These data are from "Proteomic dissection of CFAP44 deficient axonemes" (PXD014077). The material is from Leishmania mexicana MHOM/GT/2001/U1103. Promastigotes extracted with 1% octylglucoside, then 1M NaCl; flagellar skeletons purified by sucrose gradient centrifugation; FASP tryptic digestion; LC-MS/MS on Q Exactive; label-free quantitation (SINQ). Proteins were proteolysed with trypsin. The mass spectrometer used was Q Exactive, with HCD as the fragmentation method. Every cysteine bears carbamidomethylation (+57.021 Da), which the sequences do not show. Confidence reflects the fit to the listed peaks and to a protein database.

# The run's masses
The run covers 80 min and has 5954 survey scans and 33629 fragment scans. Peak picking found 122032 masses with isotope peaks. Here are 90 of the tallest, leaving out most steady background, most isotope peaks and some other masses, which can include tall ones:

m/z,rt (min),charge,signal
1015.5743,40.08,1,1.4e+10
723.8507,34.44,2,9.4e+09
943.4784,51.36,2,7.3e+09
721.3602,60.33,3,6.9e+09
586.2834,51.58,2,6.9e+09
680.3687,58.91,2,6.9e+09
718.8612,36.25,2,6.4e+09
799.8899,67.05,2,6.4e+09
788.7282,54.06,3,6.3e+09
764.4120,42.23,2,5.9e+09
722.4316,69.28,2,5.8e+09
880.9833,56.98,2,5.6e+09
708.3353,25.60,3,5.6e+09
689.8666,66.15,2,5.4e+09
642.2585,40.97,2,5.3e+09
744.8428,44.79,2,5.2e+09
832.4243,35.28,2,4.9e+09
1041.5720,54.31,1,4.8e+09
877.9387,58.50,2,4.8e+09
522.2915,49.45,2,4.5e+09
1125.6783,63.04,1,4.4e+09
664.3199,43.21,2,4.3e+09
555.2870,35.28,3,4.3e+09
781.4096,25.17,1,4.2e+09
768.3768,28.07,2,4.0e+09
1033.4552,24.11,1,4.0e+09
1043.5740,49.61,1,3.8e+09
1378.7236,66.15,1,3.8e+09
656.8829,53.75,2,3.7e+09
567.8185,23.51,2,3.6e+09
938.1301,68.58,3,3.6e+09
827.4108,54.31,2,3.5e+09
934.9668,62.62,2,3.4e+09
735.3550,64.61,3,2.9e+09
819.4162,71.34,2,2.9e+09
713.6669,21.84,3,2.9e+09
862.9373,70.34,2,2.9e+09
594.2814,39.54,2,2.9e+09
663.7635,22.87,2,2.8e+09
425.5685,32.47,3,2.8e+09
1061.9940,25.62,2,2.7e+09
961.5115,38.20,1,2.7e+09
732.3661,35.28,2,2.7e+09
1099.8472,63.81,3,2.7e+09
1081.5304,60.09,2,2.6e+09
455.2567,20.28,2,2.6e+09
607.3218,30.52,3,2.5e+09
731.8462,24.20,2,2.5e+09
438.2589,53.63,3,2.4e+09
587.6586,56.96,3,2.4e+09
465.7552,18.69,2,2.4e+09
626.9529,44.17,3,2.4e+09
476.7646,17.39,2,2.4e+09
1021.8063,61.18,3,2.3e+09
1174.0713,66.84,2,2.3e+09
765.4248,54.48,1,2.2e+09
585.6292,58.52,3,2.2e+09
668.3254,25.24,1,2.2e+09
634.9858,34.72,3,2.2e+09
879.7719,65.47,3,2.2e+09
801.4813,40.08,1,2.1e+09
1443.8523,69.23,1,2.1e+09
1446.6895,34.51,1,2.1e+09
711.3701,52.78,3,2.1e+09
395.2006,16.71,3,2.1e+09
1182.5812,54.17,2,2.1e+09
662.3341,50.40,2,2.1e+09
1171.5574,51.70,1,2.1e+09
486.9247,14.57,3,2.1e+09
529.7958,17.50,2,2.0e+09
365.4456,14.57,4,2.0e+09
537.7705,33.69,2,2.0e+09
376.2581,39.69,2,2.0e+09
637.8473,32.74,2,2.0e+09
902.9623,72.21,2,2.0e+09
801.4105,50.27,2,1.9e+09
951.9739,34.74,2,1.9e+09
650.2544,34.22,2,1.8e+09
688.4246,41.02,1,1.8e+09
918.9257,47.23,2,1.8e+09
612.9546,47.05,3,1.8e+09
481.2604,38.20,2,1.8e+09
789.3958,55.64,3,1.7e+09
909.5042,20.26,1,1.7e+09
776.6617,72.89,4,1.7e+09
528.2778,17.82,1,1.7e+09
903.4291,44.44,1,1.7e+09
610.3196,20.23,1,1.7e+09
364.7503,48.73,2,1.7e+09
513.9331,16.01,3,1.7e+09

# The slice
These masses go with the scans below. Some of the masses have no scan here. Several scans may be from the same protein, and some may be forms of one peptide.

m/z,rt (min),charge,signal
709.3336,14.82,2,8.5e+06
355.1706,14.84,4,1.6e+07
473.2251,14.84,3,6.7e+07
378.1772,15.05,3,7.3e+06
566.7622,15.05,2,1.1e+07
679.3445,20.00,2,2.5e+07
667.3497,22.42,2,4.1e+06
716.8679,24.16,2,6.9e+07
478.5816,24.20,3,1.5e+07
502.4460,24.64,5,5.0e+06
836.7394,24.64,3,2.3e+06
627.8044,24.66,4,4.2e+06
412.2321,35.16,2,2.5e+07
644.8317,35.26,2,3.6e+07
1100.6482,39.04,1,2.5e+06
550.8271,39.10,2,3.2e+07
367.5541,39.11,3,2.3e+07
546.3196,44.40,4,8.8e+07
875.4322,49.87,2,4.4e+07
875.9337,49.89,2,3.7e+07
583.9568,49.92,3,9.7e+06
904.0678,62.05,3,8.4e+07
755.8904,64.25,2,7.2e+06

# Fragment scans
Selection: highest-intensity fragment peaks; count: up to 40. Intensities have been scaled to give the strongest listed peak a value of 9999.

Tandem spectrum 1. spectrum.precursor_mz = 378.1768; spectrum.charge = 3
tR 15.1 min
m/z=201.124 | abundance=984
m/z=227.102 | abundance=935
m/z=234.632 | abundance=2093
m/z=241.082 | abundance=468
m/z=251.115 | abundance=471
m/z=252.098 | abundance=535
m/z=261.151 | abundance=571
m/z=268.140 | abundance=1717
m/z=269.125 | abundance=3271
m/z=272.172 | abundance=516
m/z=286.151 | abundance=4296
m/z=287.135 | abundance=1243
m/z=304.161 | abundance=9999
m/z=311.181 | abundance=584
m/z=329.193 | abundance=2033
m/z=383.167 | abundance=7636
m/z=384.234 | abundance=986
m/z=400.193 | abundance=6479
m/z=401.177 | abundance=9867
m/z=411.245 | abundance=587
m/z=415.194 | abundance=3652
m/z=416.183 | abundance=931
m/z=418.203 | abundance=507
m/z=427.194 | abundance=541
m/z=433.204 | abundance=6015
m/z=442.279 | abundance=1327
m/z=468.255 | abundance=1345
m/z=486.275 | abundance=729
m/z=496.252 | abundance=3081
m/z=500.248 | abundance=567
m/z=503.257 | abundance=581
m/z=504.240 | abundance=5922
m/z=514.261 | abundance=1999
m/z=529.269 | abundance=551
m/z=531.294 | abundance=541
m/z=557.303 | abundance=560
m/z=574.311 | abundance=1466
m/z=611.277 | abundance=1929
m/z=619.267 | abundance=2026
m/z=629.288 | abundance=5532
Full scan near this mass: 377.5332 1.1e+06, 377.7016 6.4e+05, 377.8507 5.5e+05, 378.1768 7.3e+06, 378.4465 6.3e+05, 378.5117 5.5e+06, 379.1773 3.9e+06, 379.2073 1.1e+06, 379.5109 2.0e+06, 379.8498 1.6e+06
Annotation: {"304.161": "y2", "401.177": "b3", "383.167": "b3-18", "433.204": "y3", "504.240": "y4", "629.288": "b5", "286.151": "b2", "415.194": "y3-18", "269.125": "b2-17", "496.252": "b4-18", "619.267": "y5", "514.261": "b4", "611.277": "b5-18", "268.140": "b2-18", "287.135": "y2-17", "500.248": "internal RDID"}
Suggested sequence: ERDIDAEER (90%)

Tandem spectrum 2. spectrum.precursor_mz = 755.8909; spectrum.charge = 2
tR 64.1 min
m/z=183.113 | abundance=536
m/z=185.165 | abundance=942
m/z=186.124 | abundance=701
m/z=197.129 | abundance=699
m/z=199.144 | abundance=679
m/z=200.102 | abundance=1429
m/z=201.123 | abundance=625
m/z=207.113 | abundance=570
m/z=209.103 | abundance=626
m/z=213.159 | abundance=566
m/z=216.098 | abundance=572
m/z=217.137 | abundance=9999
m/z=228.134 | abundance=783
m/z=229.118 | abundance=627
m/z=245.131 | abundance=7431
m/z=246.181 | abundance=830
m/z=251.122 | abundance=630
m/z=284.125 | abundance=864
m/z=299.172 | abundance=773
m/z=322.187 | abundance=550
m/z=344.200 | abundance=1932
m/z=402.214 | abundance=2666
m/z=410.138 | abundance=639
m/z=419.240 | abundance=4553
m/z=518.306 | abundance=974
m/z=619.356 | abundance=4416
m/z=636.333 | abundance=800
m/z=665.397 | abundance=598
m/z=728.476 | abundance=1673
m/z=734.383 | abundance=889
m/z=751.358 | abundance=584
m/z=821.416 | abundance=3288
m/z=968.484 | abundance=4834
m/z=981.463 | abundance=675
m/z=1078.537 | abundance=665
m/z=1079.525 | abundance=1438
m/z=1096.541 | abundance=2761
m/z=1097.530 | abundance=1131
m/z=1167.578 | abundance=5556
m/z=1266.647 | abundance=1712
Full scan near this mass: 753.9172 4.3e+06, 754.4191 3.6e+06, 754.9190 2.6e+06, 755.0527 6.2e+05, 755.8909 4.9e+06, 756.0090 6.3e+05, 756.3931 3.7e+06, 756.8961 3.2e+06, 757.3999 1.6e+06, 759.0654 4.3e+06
Annotation: {"217.137": "a2", "245.131": "b2", "1167.578": "y10", "968.484": "y8", "419.240": "y3", "619.356": "y5", "821.416": "y7", "1096.541": "y9", "402.214": "y3-17", "344.200": "b3", "1266.647": "y11", "1079.525": "y9-17", "200.102": "internal AQ", "518.306": "y4", "185.165": "internal LV-28", "734.383": "y6", "299.172": "internal VAQ", "197.129": "internal VP", "1078.537": "y9-18", "201.123": "internal TV", "213.159": "internal LV", "322.187": "y2", "183.113": "internal TV-18"}
Suggested sequence: MLVAQFSDTVPFR (99%)

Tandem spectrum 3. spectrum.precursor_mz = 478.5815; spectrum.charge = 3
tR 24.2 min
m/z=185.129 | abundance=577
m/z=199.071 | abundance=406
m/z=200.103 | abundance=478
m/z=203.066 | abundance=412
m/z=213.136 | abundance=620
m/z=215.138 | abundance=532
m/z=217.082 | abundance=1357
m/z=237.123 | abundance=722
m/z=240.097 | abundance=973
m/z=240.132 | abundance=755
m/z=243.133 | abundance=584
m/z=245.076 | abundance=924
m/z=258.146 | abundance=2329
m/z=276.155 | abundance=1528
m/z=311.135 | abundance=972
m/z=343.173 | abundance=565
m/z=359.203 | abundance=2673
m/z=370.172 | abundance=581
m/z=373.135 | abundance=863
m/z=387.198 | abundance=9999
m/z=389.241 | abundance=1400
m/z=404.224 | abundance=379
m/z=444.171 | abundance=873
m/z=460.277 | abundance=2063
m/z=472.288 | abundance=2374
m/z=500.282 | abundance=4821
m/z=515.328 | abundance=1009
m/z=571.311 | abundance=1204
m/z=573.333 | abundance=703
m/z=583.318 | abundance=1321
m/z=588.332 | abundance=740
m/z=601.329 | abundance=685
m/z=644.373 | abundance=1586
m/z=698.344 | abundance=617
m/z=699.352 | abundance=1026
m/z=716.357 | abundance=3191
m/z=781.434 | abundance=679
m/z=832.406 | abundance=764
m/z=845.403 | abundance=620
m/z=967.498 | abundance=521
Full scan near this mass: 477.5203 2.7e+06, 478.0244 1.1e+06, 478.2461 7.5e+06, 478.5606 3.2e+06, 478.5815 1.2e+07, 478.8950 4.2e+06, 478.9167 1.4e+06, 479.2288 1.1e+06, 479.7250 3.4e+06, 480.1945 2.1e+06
Annotation: {"387.198": "b3", "500.282": "b4", "716.357": "b6", "359.203": "a3", "472.288": "a4", "258.146": "y2-18", "460.277": "y4", "276.155": "y2", "389.241": "y3", "217.082": "internal TD", "583.318": "b5-18", "571.311": "y5-17", "699.352": "b6-18 iso1", "245.076": "internal DE", "444.171": "internal DEQA", "373.135": "internal DEQ", "832.406": "y7", "588.332": "y5", "573.333": "a5", "601.329": "b5", "845.403": "b7", "698.344": "b6-18", "243.133": "internal EL", "370.172": "b3-17", "185.129": "internal AL", "215.138": "internal LT", "200.103": "internal QA", "199.071": "internal TD-18"}
Suggested sequence: RTELTDEQALEK via the M+1 peak (99%)

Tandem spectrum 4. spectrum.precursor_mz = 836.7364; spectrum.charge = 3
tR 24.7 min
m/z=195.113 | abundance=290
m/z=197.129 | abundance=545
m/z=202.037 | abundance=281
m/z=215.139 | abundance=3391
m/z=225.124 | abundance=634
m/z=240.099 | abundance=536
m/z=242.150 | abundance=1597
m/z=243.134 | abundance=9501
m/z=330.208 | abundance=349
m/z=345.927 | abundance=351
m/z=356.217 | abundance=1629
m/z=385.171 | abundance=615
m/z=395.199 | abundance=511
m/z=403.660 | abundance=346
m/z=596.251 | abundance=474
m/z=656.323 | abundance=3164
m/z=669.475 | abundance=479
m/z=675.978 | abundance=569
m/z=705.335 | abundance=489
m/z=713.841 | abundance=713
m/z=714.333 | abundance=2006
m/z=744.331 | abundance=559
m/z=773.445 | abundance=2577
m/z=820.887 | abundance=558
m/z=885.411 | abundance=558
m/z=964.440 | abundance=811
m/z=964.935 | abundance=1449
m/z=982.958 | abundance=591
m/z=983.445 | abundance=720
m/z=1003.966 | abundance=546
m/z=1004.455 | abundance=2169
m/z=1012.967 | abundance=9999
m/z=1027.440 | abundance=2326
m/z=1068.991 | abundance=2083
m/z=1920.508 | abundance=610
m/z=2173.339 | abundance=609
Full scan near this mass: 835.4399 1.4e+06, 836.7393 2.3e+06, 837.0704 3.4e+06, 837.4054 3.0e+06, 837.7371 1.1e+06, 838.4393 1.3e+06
Annotation: {"1012.967": "y18^2+", "243.134": "b2", "215.139": "a2", "656.323": "y11^2+", "1027.440": "y9", "1004.455": "y18-17^2+", "356.217": "b3", "242.150": "internal LQ", "964.935": "y17^2+ iso1", "964.440": "y17^2+", "713.841": "y12^2+", "225.124": "b2-18", "385.171": "internal PSAE", "744.331": "y6", "820.887": "y14^2+", "885.411": "y15^2+", "1003.966": "y18-18^2+", "705.335": "y12-17^2+"}
Suggested sequence: IELQPSAEVDDRKPGESESHER (90%)

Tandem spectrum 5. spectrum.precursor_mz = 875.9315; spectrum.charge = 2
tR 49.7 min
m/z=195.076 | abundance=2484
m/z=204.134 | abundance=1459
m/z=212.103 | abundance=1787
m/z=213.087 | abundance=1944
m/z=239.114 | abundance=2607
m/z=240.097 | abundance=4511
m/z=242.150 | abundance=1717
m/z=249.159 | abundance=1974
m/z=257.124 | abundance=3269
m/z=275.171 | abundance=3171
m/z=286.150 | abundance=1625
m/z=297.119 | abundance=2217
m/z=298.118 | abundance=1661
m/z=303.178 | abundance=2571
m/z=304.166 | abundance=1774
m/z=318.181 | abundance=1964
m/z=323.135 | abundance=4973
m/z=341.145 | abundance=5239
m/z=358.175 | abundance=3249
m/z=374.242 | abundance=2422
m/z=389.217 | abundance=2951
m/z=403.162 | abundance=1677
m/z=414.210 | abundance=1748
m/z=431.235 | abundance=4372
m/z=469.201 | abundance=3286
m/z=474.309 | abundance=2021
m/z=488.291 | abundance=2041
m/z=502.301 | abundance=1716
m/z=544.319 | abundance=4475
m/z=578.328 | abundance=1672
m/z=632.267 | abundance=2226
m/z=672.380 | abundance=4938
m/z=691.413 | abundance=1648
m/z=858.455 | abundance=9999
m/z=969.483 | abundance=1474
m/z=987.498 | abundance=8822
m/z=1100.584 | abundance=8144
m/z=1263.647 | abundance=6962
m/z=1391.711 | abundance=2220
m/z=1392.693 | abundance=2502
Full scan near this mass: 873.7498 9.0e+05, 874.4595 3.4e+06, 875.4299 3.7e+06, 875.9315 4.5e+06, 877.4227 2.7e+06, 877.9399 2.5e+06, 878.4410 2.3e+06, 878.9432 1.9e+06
Annotation: {"858.455": "y6", "987.498": "y7", "1100.584": "y8", "1263.647": "y9", "341.145": "b3-18", "672.380": "y5", "544.319": "y4", "431.235": "y3", "469.201": "b4-18", "257.124": "internal QQ", "358.175": "internal TQQ", "303.178": "y2", "632.267": "b5-18", "1391.711": "y10", "213.087": "b2-18", "414.210": "y3-17", "242.150": "internal QI", "286.150": "y2-17", "969.483": "y7-18"}
Suggested sequence: ETQQYLEWQIQQR via the M+1 peak (99%)

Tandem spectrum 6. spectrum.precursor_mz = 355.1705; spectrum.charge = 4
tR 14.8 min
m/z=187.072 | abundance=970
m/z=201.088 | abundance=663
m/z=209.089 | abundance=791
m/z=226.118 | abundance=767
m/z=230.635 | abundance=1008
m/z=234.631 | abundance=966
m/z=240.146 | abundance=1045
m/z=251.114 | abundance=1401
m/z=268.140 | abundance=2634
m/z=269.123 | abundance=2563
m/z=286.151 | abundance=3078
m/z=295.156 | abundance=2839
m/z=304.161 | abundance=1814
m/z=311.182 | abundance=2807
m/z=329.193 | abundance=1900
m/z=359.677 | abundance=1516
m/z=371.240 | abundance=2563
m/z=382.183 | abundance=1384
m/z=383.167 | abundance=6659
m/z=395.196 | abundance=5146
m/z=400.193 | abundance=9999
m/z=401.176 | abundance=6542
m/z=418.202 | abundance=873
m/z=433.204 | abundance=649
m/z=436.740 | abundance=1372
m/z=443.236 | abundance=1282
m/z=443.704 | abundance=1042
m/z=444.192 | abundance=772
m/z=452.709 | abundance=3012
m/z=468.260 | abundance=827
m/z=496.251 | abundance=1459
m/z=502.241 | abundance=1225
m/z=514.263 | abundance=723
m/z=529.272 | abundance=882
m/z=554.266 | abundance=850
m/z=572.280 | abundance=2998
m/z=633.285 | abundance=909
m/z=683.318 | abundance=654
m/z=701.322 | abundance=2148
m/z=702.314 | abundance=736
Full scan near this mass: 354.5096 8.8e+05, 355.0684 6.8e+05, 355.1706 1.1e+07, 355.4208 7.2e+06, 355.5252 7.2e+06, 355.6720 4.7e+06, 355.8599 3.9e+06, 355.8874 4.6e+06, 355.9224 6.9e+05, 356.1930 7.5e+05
Against scan 1, this peptide measures about 285.14 Da heavier. The peaks in common include that scan's b2, b3, b4 and y2.
Annotation: {"383.167": "b3-18", "401.176": "b3", "395.196": "y6^2+", "286.151": "b2", "452.709": "y7^2+", "572.280": "y4-17", "295.156": "y4^2+", "268.140": "b2-18", "269.123": "b2-17", "701.322": "y5-17", "304.161": "y2", "359.677": "y5^2+", "496.251": "b4-18", "443.236": "y3-17", "443.704": "y7-18^2+", "230.635": "y3^2+", "187.072": "internal DA", "444.192": "y7-17^2+", "514.263": "b4", "201.088": "internal AE"}
Suggested sequence: ERDIDAEERER (90%)

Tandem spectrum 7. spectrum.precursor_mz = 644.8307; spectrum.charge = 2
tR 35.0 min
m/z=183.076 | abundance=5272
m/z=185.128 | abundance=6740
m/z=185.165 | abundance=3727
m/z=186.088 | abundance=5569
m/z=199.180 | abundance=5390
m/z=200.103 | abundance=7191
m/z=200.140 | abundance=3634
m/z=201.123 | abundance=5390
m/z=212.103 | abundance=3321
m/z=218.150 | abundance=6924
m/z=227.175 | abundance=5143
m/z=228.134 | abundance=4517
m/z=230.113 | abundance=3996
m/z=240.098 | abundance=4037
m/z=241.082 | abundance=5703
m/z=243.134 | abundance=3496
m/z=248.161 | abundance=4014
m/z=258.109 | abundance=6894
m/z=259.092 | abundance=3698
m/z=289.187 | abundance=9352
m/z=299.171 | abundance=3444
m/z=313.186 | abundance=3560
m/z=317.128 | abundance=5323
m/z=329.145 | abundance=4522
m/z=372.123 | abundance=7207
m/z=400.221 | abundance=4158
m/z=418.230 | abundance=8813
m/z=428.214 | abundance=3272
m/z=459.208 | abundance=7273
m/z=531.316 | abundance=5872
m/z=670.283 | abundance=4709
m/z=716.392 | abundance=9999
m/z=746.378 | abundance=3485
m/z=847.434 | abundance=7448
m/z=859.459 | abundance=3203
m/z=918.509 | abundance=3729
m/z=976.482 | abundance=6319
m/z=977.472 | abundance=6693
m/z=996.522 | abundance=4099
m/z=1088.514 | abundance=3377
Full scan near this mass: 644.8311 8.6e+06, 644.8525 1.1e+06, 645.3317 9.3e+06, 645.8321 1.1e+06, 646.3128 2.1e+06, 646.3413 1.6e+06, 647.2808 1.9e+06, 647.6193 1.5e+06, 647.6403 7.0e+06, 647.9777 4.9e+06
Annotation: {"716.392": "y7", "289.187": "y3", "418.230": "y4", "847.434": "y8", "218.150": "y2", "185.128": "b2", "976.482": "y9", "531.316": "y5", "201.123": "y2-17", "317.128": "internal MAN", "329.145": "internal AQE", "400.221": "y4-18", "200.140": "y2-18", "313.186": "b3", "299.171": "internal ANL", "428.214": "internal ANLE"}
Suggested sequence: IAQEMANLEAAK (99%)

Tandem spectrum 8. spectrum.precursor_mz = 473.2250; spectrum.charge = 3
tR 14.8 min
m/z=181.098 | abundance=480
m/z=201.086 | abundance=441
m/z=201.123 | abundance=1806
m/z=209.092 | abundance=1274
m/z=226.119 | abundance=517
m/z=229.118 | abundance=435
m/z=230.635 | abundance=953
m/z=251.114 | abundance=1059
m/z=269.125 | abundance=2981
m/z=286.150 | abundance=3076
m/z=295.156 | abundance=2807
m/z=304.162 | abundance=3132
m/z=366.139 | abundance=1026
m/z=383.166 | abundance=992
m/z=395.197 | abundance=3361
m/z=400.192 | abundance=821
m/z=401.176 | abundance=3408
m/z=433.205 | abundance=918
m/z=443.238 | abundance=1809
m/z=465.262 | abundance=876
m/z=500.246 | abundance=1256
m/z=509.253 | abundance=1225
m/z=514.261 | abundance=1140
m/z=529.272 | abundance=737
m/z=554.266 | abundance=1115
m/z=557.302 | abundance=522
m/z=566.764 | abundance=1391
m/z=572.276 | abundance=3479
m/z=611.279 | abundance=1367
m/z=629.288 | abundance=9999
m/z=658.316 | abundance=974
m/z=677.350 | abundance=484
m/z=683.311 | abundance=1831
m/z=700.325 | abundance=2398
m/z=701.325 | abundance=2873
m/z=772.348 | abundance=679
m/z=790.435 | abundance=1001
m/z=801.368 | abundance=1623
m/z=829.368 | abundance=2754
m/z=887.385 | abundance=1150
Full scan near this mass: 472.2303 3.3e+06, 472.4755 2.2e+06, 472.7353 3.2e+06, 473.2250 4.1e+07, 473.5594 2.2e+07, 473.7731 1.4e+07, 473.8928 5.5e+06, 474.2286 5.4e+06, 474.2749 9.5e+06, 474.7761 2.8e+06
Same neutral mass as scan 6, in a different charge state and at about the same time. Shared peaks include that scan's b2, b3, b4, y2, y3^2+, y4^2+ and y6^2+.
Annotation: {"629.288": "b5", "572.276": "y4-17", "401.176": "b3", "395.197": "y6^2+", "304.162": "y2", "286.150": "b2", "269.125": "b2-17", "701.325": "y5-17", "295.156": "y4^2+", "829.368": "b7", "700.325": "b6", "443.238": "y3-17", "201.123": "internal DI-28", "801.368": "a7", "566.764": "y9^2+", "611.279": "b5-18", "500.246": "y8-18^2+", "509.253": "y8^2+", "887.385": "y7-17", "514.261": "b4", "383.166": "b3-18", "230.635": "y3^2+", "201.086": "internal AE", "229.118": "internal DI"}
Suggested sequence: ERDIDAEERER (90%)

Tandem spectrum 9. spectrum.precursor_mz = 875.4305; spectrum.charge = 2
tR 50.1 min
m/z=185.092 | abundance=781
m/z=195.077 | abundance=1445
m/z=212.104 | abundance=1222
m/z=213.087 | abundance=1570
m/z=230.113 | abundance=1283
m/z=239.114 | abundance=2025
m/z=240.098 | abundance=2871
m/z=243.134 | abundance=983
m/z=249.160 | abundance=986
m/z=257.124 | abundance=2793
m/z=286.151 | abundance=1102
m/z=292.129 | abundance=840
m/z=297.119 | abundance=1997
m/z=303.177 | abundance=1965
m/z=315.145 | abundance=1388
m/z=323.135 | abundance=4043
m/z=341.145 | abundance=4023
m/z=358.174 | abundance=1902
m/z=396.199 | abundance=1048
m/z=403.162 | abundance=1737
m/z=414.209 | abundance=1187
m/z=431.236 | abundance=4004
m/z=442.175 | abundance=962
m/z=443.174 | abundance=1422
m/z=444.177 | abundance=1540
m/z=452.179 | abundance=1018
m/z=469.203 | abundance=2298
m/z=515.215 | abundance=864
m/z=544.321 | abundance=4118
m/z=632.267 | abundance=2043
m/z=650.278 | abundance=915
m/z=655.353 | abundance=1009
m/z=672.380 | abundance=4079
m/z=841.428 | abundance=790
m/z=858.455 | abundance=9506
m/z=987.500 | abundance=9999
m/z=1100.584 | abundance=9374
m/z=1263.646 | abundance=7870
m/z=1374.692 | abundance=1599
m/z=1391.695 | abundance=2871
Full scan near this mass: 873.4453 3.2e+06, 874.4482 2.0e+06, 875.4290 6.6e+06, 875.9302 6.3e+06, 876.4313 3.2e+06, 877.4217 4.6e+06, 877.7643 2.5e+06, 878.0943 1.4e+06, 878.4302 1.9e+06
Annotation: {"987.500": "y7", "858.455": "y6", "1100.584": "y8", "1263.646": "y9", "544.321": "y4", "672.380": "y5", "341.145": "b3-18", "431.236": "y3", "1391.695": "y10", "257.124": "internal QQ", "469.203": "b4-18", "632.267": "b5-18", "303.177": "y2", "358.174": "internal TQQ", "213.087": "b2-18", "315.145": "internal WQ", "230.113": "internal TQ", "212.104": "internal TQ-18", "414.209": "y3-17", "286.151": "y2-17", "655.353": "y5-17", "243.134": "internal LE", "650.278": "b5", "292.129": "internal QY", "841.428": "y6-17"}
Suggested sequence: ETQQYLEWQIQQR (99%)

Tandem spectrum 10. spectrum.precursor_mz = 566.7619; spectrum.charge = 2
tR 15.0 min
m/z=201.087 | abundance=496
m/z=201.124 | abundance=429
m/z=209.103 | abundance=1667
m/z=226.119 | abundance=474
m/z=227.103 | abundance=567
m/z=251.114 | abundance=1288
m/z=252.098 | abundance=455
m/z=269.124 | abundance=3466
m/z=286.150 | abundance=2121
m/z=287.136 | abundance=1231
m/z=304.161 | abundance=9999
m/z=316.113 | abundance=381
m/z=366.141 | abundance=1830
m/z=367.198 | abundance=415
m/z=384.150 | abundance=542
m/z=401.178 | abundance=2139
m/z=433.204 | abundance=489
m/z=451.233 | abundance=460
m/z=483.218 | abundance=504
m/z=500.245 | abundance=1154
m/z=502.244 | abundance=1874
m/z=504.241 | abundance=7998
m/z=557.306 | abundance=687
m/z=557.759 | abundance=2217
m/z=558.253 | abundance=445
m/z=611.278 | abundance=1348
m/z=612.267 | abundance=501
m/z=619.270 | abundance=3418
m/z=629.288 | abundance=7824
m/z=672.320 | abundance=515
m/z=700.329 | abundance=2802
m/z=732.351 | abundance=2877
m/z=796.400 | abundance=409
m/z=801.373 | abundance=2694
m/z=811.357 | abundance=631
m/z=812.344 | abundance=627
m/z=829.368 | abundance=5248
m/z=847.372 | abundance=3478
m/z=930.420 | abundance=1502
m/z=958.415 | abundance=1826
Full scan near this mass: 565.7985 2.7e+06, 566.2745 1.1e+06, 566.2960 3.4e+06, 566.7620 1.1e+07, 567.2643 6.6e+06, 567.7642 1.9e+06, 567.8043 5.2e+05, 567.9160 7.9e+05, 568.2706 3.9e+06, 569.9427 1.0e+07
Same neutral mass as scan 1, in a different charge state and at about the same time. The peaks in common include scan 1's b2, b3, b5, y2, y3, y4 and y5.
Annotation: {"304.161": "y2", "504.241": "y4", "629.288": "b5", "829.368": "b7", "847.372": "y7", "269.124": "b2-17", "619.270": "y5", "732.351": "y6", "700.329": "b6", "801.373": "a7", "557.759": "p-18^2+", "401.178": "b3", "286.150": "b2", "502.244": "y8^2+", "958.415": "b8", "930.420": "a8", "611.278": "b5-18", "287.136": "y2-17", "500.245": "internal RDID", "811.357": "b7-18", "812.344": "b7-17", "384.150": "b3-17", "612.267": "b5-17", "201.087": "internal AE", "433.204": "y3", "558.253": "p-17^2+", "316.113": "internal DAE"}
Suggested sequence: ERDIDAEER (90%)

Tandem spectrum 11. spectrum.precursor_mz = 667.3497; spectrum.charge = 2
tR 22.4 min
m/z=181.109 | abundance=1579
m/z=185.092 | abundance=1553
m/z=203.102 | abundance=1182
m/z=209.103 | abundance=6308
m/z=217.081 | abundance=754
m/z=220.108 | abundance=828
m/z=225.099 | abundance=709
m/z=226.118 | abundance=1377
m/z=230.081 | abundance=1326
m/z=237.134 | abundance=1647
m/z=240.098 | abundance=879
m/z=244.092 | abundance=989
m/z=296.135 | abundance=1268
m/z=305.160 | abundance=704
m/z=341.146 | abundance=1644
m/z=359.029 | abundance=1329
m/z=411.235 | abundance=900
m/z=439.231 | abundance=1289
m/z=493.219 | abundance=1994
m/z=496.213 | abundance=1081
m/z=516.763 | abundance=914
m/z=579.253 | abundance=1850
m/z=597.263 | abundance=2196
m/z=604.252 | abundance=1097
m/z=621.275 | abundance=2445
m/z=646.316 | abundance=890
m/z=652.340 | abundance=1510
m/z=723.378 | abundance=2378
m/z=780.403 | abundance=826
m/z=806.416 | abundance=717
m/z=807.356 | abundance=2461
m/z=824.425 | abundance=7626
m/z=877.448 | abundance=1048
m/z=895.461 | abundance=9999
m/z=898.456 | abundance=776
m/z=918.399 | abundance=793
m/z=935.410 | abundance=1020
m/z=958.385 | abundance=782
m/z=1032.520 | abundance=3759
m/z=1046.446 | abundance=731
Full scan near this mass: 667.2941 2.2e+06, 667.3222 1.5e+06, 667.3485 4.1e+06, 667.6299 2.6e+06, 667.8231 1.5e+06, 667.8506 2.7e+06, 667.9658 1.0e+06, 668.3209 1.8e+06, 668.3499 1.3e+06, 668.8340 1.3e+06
Annotation: {"895.461": "y9", "824.425": "y8", "209.103": "internal HA", "1032.520": "y10", "723.378": "y7", "237.134": "internal VH", "181.109": "internal HA-28", "185.092": "b2-18", "652.340": "y6", "439.231": "b4", "203.102": "b2", "877.448": "y9-18", "516.763": "y10^2+", "411.235": "a4", "806.416": "y8-18", "305.160": "y2-17"}
Suggested sequence: TTVHATATTGAFR (99%)

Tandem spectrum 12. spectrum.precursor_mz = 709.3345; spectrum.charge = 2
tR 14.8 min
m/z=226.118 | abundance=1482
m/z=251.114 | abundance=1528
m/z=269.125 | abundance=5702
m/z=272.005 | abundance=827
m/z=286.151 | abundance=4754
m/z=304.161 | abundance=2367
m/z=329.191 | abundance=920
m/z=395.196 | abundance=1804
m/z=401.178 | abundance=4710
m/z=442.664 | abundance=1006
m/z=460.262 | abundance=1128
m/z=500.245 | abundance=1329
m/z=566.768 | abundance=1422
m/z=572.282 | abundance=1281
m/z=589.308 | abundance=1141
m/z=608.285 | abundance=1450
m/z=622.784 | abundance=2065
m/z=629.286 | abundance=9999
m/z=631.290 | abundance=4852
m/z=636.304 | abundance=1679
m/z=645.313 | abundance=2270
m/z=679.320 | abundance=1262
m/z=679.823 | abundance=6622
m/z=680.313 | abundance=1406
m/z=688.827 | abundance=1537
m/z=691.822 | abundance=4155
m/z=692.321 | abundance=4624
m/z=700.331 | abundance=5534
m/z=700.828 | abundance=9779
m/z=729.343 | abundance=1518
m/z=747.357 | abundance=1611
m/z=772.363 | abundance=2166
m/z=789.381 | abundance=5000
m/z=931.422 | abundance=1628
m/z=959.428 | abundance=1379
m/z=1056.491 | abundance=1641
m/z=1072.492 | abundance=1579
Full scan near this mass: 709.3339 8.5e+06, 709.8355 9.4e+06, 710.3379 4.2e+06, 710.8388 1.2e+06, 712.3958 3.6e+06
The same neutral mass as scan 8, in a different charge state and at about the same time. Recurring here: scan 8's b2, b3, b5, b6, y2, y6^2+ and y9^2+.
Annotation: {"629.286": "b5", "700.828": "p-17^2+", "269.125": "b2-17", "700.331": "b6", "789.381": "y6", "286.151": "b2", "401.178": "b3", "304.161": "y2", "772.363": "y6-17", "395.196": "y6^2+", "636.304": "y10-17^2+", "566.768": "y9^2+", "500.245": "y8-18^2+", "572.282": "y4-17", "589.308": "y4", "460.262": "y3"}
Suggested sequence: ERDIDAEERER (99%)

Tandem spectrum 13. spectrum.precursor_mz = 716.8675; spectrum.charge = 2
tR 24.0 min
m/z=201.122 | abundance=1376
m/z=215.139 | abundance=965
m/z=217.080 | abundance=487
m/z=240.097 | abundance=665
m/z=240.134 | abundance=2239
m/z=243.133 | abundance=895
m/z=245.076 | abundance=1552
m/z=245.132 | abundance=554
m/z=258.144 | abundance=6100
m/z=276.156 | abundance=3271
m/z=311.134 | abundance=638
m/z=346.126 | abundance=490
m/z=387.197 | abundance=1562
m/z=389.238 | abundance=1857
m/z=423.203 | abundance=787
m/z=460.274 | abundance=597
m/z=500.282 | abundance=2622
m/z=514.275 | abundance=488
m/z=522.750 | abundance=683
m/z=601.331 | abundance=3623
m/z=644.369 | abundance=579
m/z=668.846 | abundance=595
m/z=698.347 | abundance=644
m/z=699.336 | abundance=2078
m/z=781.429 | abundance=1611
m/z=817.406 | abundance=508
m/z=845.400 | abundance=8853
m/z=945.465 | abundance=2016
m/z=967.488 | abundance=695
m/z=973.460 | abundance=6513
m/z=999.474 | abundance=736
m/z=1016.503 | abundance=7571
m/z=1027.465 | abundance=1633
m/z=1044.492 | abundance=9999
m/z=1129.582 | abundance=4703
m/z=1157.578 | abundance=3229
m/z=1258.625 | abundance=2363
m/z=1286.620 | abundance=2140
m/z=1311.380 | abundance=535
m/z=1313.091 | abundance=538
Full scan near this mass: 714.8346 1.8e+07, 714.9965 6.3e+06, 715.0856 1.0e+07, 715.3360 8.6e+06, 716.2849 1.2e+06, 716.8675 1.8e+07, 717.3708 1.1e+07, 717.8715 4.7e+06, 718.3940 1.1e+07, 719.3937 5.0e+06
Annotation: {"1044.492": "b9", "845.400": "b7", "1016.503": "a9", "973.460": "b8", "258.144": "y2-18", "1129.582": "a10", "601.331": "b5", "276.156": "y2", "1157.578": "b10", "500.282": "b4", "1258.625": "y11-18", "1286.620": "b11", "699.336": "b6-17", "945.465": "a8", "389.238": "y3", "1027.465": "b9-17", "387.197": "b3", "245.076": "internal DE", "215.139": "internal LT", "243.133": "internal EL", "423.203": "b7^2+", "522.750": "b9^2+", "698.347": "b6-18", "460.274": "y4", "817.406": "a7", "346.126": "internal TDE", "217.080": "internal TD"}
Suggested sequence: RTELTDEQALEK (99%)

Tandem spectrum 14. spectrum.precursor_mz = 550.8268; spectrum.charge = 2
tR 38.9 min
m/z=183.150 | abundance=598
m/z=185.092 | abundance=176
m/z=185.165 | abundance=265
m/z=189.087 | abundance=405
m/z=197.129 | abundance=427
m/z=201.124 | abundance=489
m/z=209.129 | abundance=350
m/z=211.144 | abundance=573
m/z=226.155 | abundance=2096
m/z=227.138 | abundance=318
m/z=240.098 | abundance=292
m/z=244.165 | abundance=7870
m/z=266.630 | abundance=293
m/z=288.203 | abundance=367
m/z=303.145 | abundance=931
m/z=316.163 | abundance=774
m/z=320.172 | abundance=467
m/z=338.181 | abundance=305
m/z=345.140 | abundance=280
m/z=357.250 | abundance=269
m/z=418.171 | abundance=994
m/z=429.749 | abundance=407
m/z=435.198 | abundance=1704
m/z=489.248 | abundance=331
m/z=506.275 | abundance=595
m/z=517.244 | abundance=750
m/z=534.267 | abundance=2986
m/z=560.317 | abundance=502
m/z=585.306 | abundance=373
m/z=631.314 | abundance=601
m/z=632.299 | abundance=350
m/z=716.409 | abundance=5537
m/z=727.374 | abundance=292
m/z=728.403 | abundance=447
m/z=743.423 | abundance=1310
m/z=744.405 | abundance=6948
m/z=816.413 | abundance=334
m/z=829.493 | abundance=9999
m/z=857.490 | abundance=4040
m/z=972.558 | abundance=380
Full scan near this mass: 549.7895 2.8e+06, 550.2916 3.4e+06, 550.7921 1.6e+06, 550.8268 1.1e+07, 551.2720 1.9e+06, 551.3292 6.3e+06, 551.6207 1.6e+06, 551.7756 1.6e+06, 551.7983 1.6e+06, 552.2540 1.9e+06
Annotation: {"829.493": "a7", "244.165": "y2", "744.405": "b6", "716.409": "a6", "857.490": "b7", "534.267": "b4", "226.155": "y2-18", "435.198": "b3", "418.171": "b3-17", "303.145": "b2-17", "316.163": "b5^2+", "517.244": "b4-17", "631.314": "b5", "183.150": "internal PL-28", "506.275": "a4", "211.144": "internal PL", "320.172": "b2", "197.129": "internal VP", "227.138": "y2-17", "727.374": "b6-17", "357.250": "y3"}
Suggested sequence: YRDVPLLPK (99%)

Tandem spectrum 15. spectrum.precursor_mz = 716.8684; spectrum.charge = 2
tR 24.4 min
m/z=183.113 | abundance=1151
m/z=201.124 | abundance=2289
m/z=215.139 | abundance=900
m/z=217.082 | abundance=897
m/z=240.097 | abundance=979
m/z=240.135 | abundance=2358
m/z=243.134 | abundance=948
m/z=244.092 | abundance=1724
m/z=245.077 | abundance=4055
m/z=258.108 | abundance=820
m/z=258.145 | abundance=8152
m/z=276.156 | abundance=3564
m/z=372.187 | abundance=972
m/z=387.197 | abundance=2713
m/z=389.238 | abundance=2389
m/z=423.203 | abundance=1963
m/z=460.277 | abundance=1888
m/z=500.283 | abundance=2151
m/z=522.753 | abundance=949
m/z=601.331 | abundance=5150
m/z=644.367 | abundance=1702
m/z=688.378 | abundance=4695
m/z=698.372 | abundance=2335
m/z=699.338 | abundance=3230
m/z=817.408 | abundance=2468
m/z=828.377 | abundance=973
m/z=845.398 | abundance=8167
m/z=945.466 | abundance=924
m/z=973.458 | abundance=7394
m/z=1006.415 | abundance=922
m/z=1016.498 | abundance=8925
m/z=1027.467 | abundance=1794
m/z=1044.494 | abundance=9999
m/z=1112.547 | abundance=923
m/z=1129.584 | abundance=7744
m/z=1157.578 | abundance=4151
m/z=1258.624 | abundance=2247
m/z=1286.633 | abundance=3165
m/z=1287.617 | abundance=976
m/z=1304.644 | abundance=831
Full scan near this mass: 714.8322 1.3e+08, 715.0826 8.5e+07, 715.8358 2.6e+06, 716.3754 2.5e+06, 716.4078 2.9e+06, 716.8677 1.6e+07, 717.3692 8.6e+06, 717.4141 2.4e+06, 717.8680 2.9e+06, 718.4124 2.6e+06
Same precursor as scan 13 and at about the same time. Shared peaks include scan 13's b8, b9, b9^2+, b10, b11, y2, y3 and y4.
Annotation: {"1044.494": "b9", "1016.498": "a9", "845.398": "b7", "258.145": "y2-18", "1129.584": "a10", "973.458": "b8", "601.331": "b5", "1157.578": "b10", "245.077": "internal DE", "276.156": "y2", "1286.633": "b11", "387.197": "b3", "817.408": "a7", "389.238": "y3", "1258.624": "y11-18", "500.283": "b4", "423.203": "b7^2+", "460.277": "y4", "1027.467": "b9-17", "240.097": "internal EQ-18", "828.377": "b7-17", "522.753": "b9^2+", "243.134": "internal EL", "945.466": "a8", "215.139": "internal LT", "217.082": "internal TD", "258.108": "internal EQ"}
Suggested sequence: RTELTDEQALEK (99%)

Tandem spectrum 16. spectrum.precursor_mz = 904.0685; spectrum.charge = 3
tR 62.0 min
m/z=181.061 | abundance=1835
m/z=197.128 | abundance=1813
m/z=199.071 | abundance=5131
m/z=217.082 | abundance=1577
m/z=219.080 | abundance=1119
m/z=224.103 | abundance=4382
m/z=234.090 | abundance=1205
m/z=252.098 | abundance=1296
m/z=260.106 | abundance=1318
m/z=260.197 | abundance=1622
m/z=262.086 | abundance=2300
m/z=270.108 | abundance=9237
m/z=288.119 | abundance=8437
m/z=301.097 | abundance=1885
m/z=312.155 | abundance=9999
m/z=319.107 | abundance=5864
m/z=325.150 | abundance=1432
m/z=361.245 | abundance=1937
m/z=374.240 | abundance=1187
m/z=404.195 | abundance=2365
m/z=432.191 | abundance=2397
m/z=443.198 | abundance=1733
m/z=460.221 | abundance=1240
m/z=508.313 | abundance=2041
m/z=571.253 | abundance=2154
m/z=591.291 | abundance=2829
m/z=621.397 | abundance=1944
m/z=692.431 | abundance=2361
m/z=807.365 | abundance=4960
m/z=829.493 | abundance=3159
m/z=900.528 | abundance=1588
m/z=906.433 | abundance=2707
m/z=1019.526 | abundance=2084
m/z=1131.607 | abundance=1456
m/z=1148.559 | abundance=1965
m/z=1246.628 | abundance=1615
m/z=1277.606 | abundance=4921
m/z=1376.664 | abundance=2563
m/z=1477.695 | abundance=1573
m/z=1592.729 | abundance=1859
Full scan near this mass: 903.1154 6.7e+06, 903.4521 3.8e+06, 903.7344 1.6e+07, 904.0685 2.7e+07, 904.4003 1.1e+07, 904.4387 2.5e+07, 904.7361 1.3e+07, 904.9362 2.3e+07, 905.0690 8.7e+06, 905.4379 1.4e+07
Annotation: {"312.155": "internal PVD", "270.108": "b3-18", "288.119": "b3", "199.071": "b2-18", "829.493": "y7", "692.431": "y6", "571.253": "internal PVDMQ", "508.313": "y4", "621.397": "y5", "361.245": "y3", "1592.729": "y14", "197.128": "internal PV", "443.198": "internal MPVD", "260.197": "y2", "1246.628": "y11", "900.528": "y8", "217.082": "b2", "1477.695": "y13", "1131.607": "y10", "260.106": "internal MQ"}
Suggested sequence: ESAMPVDMQQDCADCAAHALFTLK via the M+1 peak (98%)

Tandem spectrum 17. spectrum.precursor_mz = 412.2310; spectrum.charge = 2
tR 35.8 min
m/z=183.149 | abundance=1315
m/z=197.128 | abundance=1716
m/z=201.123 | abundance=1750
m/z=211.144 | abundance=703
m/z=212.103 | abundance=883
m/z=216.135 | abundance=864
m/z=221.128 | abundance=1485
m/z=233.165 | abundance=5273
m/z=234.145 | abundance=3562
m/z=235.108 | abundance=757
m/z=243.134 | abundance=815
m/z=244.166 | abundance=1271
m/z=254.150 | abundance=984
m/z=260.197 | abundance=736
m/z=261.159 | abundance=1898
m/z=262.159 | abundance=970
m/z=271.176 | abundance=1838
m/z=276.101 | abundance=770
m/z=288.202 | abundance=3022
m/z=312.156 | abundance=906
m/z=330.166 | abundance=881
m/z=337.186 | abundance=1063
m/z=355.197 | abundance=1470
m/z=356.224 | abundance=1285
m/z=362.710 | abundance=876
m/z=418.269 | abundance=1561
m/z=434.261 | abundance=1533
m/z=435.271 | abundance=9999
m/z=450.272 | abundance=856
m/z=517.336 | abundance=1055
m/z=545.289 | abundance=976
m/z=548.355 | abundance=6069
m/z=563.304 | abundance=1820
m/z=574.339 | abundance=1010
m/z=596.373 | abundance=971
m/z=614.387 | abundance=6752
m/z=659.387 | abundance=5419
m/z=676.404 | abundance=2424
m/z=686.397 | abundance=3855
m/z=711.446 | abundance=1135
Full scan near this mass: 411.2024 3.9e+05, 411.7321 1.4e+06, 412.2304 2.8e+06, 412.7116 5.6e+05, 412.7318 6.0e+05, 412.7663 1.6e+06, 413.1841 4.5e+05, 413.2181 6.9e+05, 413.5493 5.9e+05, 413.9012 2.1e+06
Annotation: {"233.165": "a2", "234.145": "y2", "261.159": "b2", "563.304": "y5", "434.261": "y4", "545.289": "y5-18", "216.135": "y2-18"}
Suggested sequence: FLESLSK (95%)

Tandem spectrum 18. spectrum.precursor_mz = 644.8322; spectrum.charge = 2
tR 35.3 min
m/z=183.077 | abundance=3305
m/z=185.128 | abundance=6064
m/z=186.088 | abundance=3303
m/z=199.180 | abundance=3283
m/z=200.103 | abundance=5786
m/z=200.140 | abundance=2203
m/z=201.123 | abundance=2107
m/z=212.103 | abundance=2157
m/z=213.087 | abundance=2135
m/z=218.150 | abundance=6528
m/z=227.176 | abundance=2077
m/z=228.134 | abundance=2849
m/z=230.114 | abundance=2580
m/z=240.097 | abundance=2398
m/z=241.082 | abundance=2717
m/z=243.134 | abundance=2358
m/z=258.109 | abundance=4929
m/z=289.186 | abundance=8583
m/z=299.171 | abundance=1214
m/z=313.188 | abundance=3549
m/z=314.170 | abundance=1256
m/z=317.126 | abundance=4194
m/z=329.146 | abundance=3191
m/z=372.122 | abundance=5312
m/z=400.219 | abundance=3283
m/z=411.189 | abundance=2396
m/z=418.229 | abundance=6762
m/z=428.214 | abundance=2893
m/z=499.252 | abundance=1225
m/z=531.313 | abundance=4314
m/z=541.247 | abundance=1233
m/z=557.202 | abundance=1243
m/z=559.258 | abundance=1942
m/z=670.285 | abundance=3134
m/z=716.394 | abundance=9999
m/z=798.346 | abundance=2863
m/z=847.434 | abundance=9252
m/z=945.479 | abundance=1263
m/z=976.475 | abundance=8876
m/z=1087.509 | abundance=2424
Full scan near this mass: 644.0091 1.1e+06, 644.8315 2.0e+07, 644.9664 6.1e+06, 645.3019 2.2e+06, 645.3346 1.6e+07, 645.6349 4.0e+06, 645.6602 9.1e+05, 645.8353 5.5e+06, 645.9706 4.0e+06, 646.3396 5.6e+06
Same precursor as scan 7 and at about the same time. The peaks in common include scan 7's b3, y2, y3, y4, y5, y7, y8 and y9.
Annotation: {"716.394": "y7", "847.434": "y8", "976.475": "y9", "289.186": "y3", "418.229": "y4", "218.150": "y2", "185.128": "b2", "200.103": "internal AQ", "258.109": "internal QE", "531.313": "y5", "317.126": "internal MAN", "313.188": "b3", "186.088": "internal AN", "400.219": "y4-18", "329.146": "internal AQE", "428.214": "internal ANLE", "228.134": "internal NL", "230.114": "internal QE-28", "1087.509": "y10-17", "240.097": "internal QE-18", "243.134": "internal LE", "200.140": "y2-18", "201.123": "y2-17", "314.170": "internal LEA", "299.171": "internal ANL"}
Suggested sequence: IAQEMANLEAAK (99%)

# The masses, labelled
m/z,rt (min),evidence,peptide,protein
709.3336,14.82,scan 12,ERDIDAEERER,Cilia- and flagella-associated protein 53 (E9AWH7)
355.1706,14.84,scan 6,ERDIDAEERER,Cilia- and flagella-associated protein 53 (E9AWH7)
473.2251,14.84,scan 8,ERDIDAEERER,Cilia- and flagella-associated protein 53 (E9AWH7)
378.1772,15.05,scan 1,ERDIDAEER,Cilia- and flagella-associated protein 53 (E9AWH7)
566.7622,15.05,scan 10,ERDIDAEER,Cilia- and flagella-associated protein 53 (E9AWH7)
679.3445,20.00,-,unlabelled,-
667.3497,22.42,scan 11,TTVHATATTGAFR,Uncharacterized protein (E9AZ12)
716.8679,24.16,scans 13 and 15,RTELTDEQALEK,Cilia- and flagella-associated protein 53 (E9AWH7)
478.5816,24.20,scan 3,RTELTDEQALEK via the M+1 peak,Cilia- and flagella-associated protein 53 (E9AWH7)
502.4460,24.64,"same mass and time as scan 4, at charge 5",IELQPSAEVDDRKPGESESHER,Uncharacterized protein (E9AZ12)
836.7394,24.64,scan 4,IELQPSAEVDDRKPGESESHER,Uncharacterized protein (E9AZ12)
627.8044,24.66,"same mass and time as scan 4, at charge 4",IELQPSAEVDDRKPGESESHER,Uncharacterized protein (E9AZ12)
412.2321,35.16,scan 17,FLESLSK,Cilia- and flagella-associated protein 53 (E9AWH7)
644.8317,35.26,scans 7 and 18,IAQEMANLEAAK,Cilia- and flagella-associated protein 53 (E9AWH7)
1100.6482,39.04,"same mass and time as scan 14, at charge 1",YRDVPLLPK,Cilia- and flagella-associated protein 53 (E9AWH7)
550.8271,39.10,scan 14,YRDVPLLPK,Cilia- and flagella-associated protein 53 (E9AWH7)
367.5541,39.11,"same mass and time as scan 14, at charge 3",YRDVPLLPK,Cilia- and flagella-associated protein 53 (E9AWH7)
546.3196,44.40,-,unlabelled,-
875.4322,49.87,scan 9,ETQQYLEWQIQQR,Cilia- and flagella-associated protein 53 (E9AWH7)
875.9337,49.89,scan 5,ETQQYLEWQIQQR via the M+1 peak,Cilia- and flagella-associated protein 53 (E9AWH7)
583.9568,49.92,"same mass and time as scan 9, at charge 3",ETQQYLEWQIQQR,Cilia- and flagella-associated protein 53 (E9AWH7)
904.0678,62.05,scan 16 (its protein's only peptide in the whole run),ESAMPVDMQQDCADCAAHALFTLK via the M+1 peak,Dynein light chain (E9AS46) (rests on one peptide)
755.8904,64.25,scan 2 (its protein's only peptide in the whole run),MLVAQFSDTVPFR,DNAj-like protein (E9B529) (rests on one peptide)

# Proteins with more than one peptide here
- Scans 1, 3, 5, 6, 7, 8, 9, 10, 12, 13, 14, 15, 17 and 18: 7 peptides of Cilia- and flagella-associated protein 53 (LMXM_23_1450, E9AWH7). These scans cover residues 395-412, 419-431, 443-454, 460-471 and 475-483 of its 490 residues.
- Scans 4 and 11: 2 peptides of Uncharacterized protein (LMXM_27_1100, E9AZ12). These scans cover residues 486-498 and 556-577 of its 647 residues.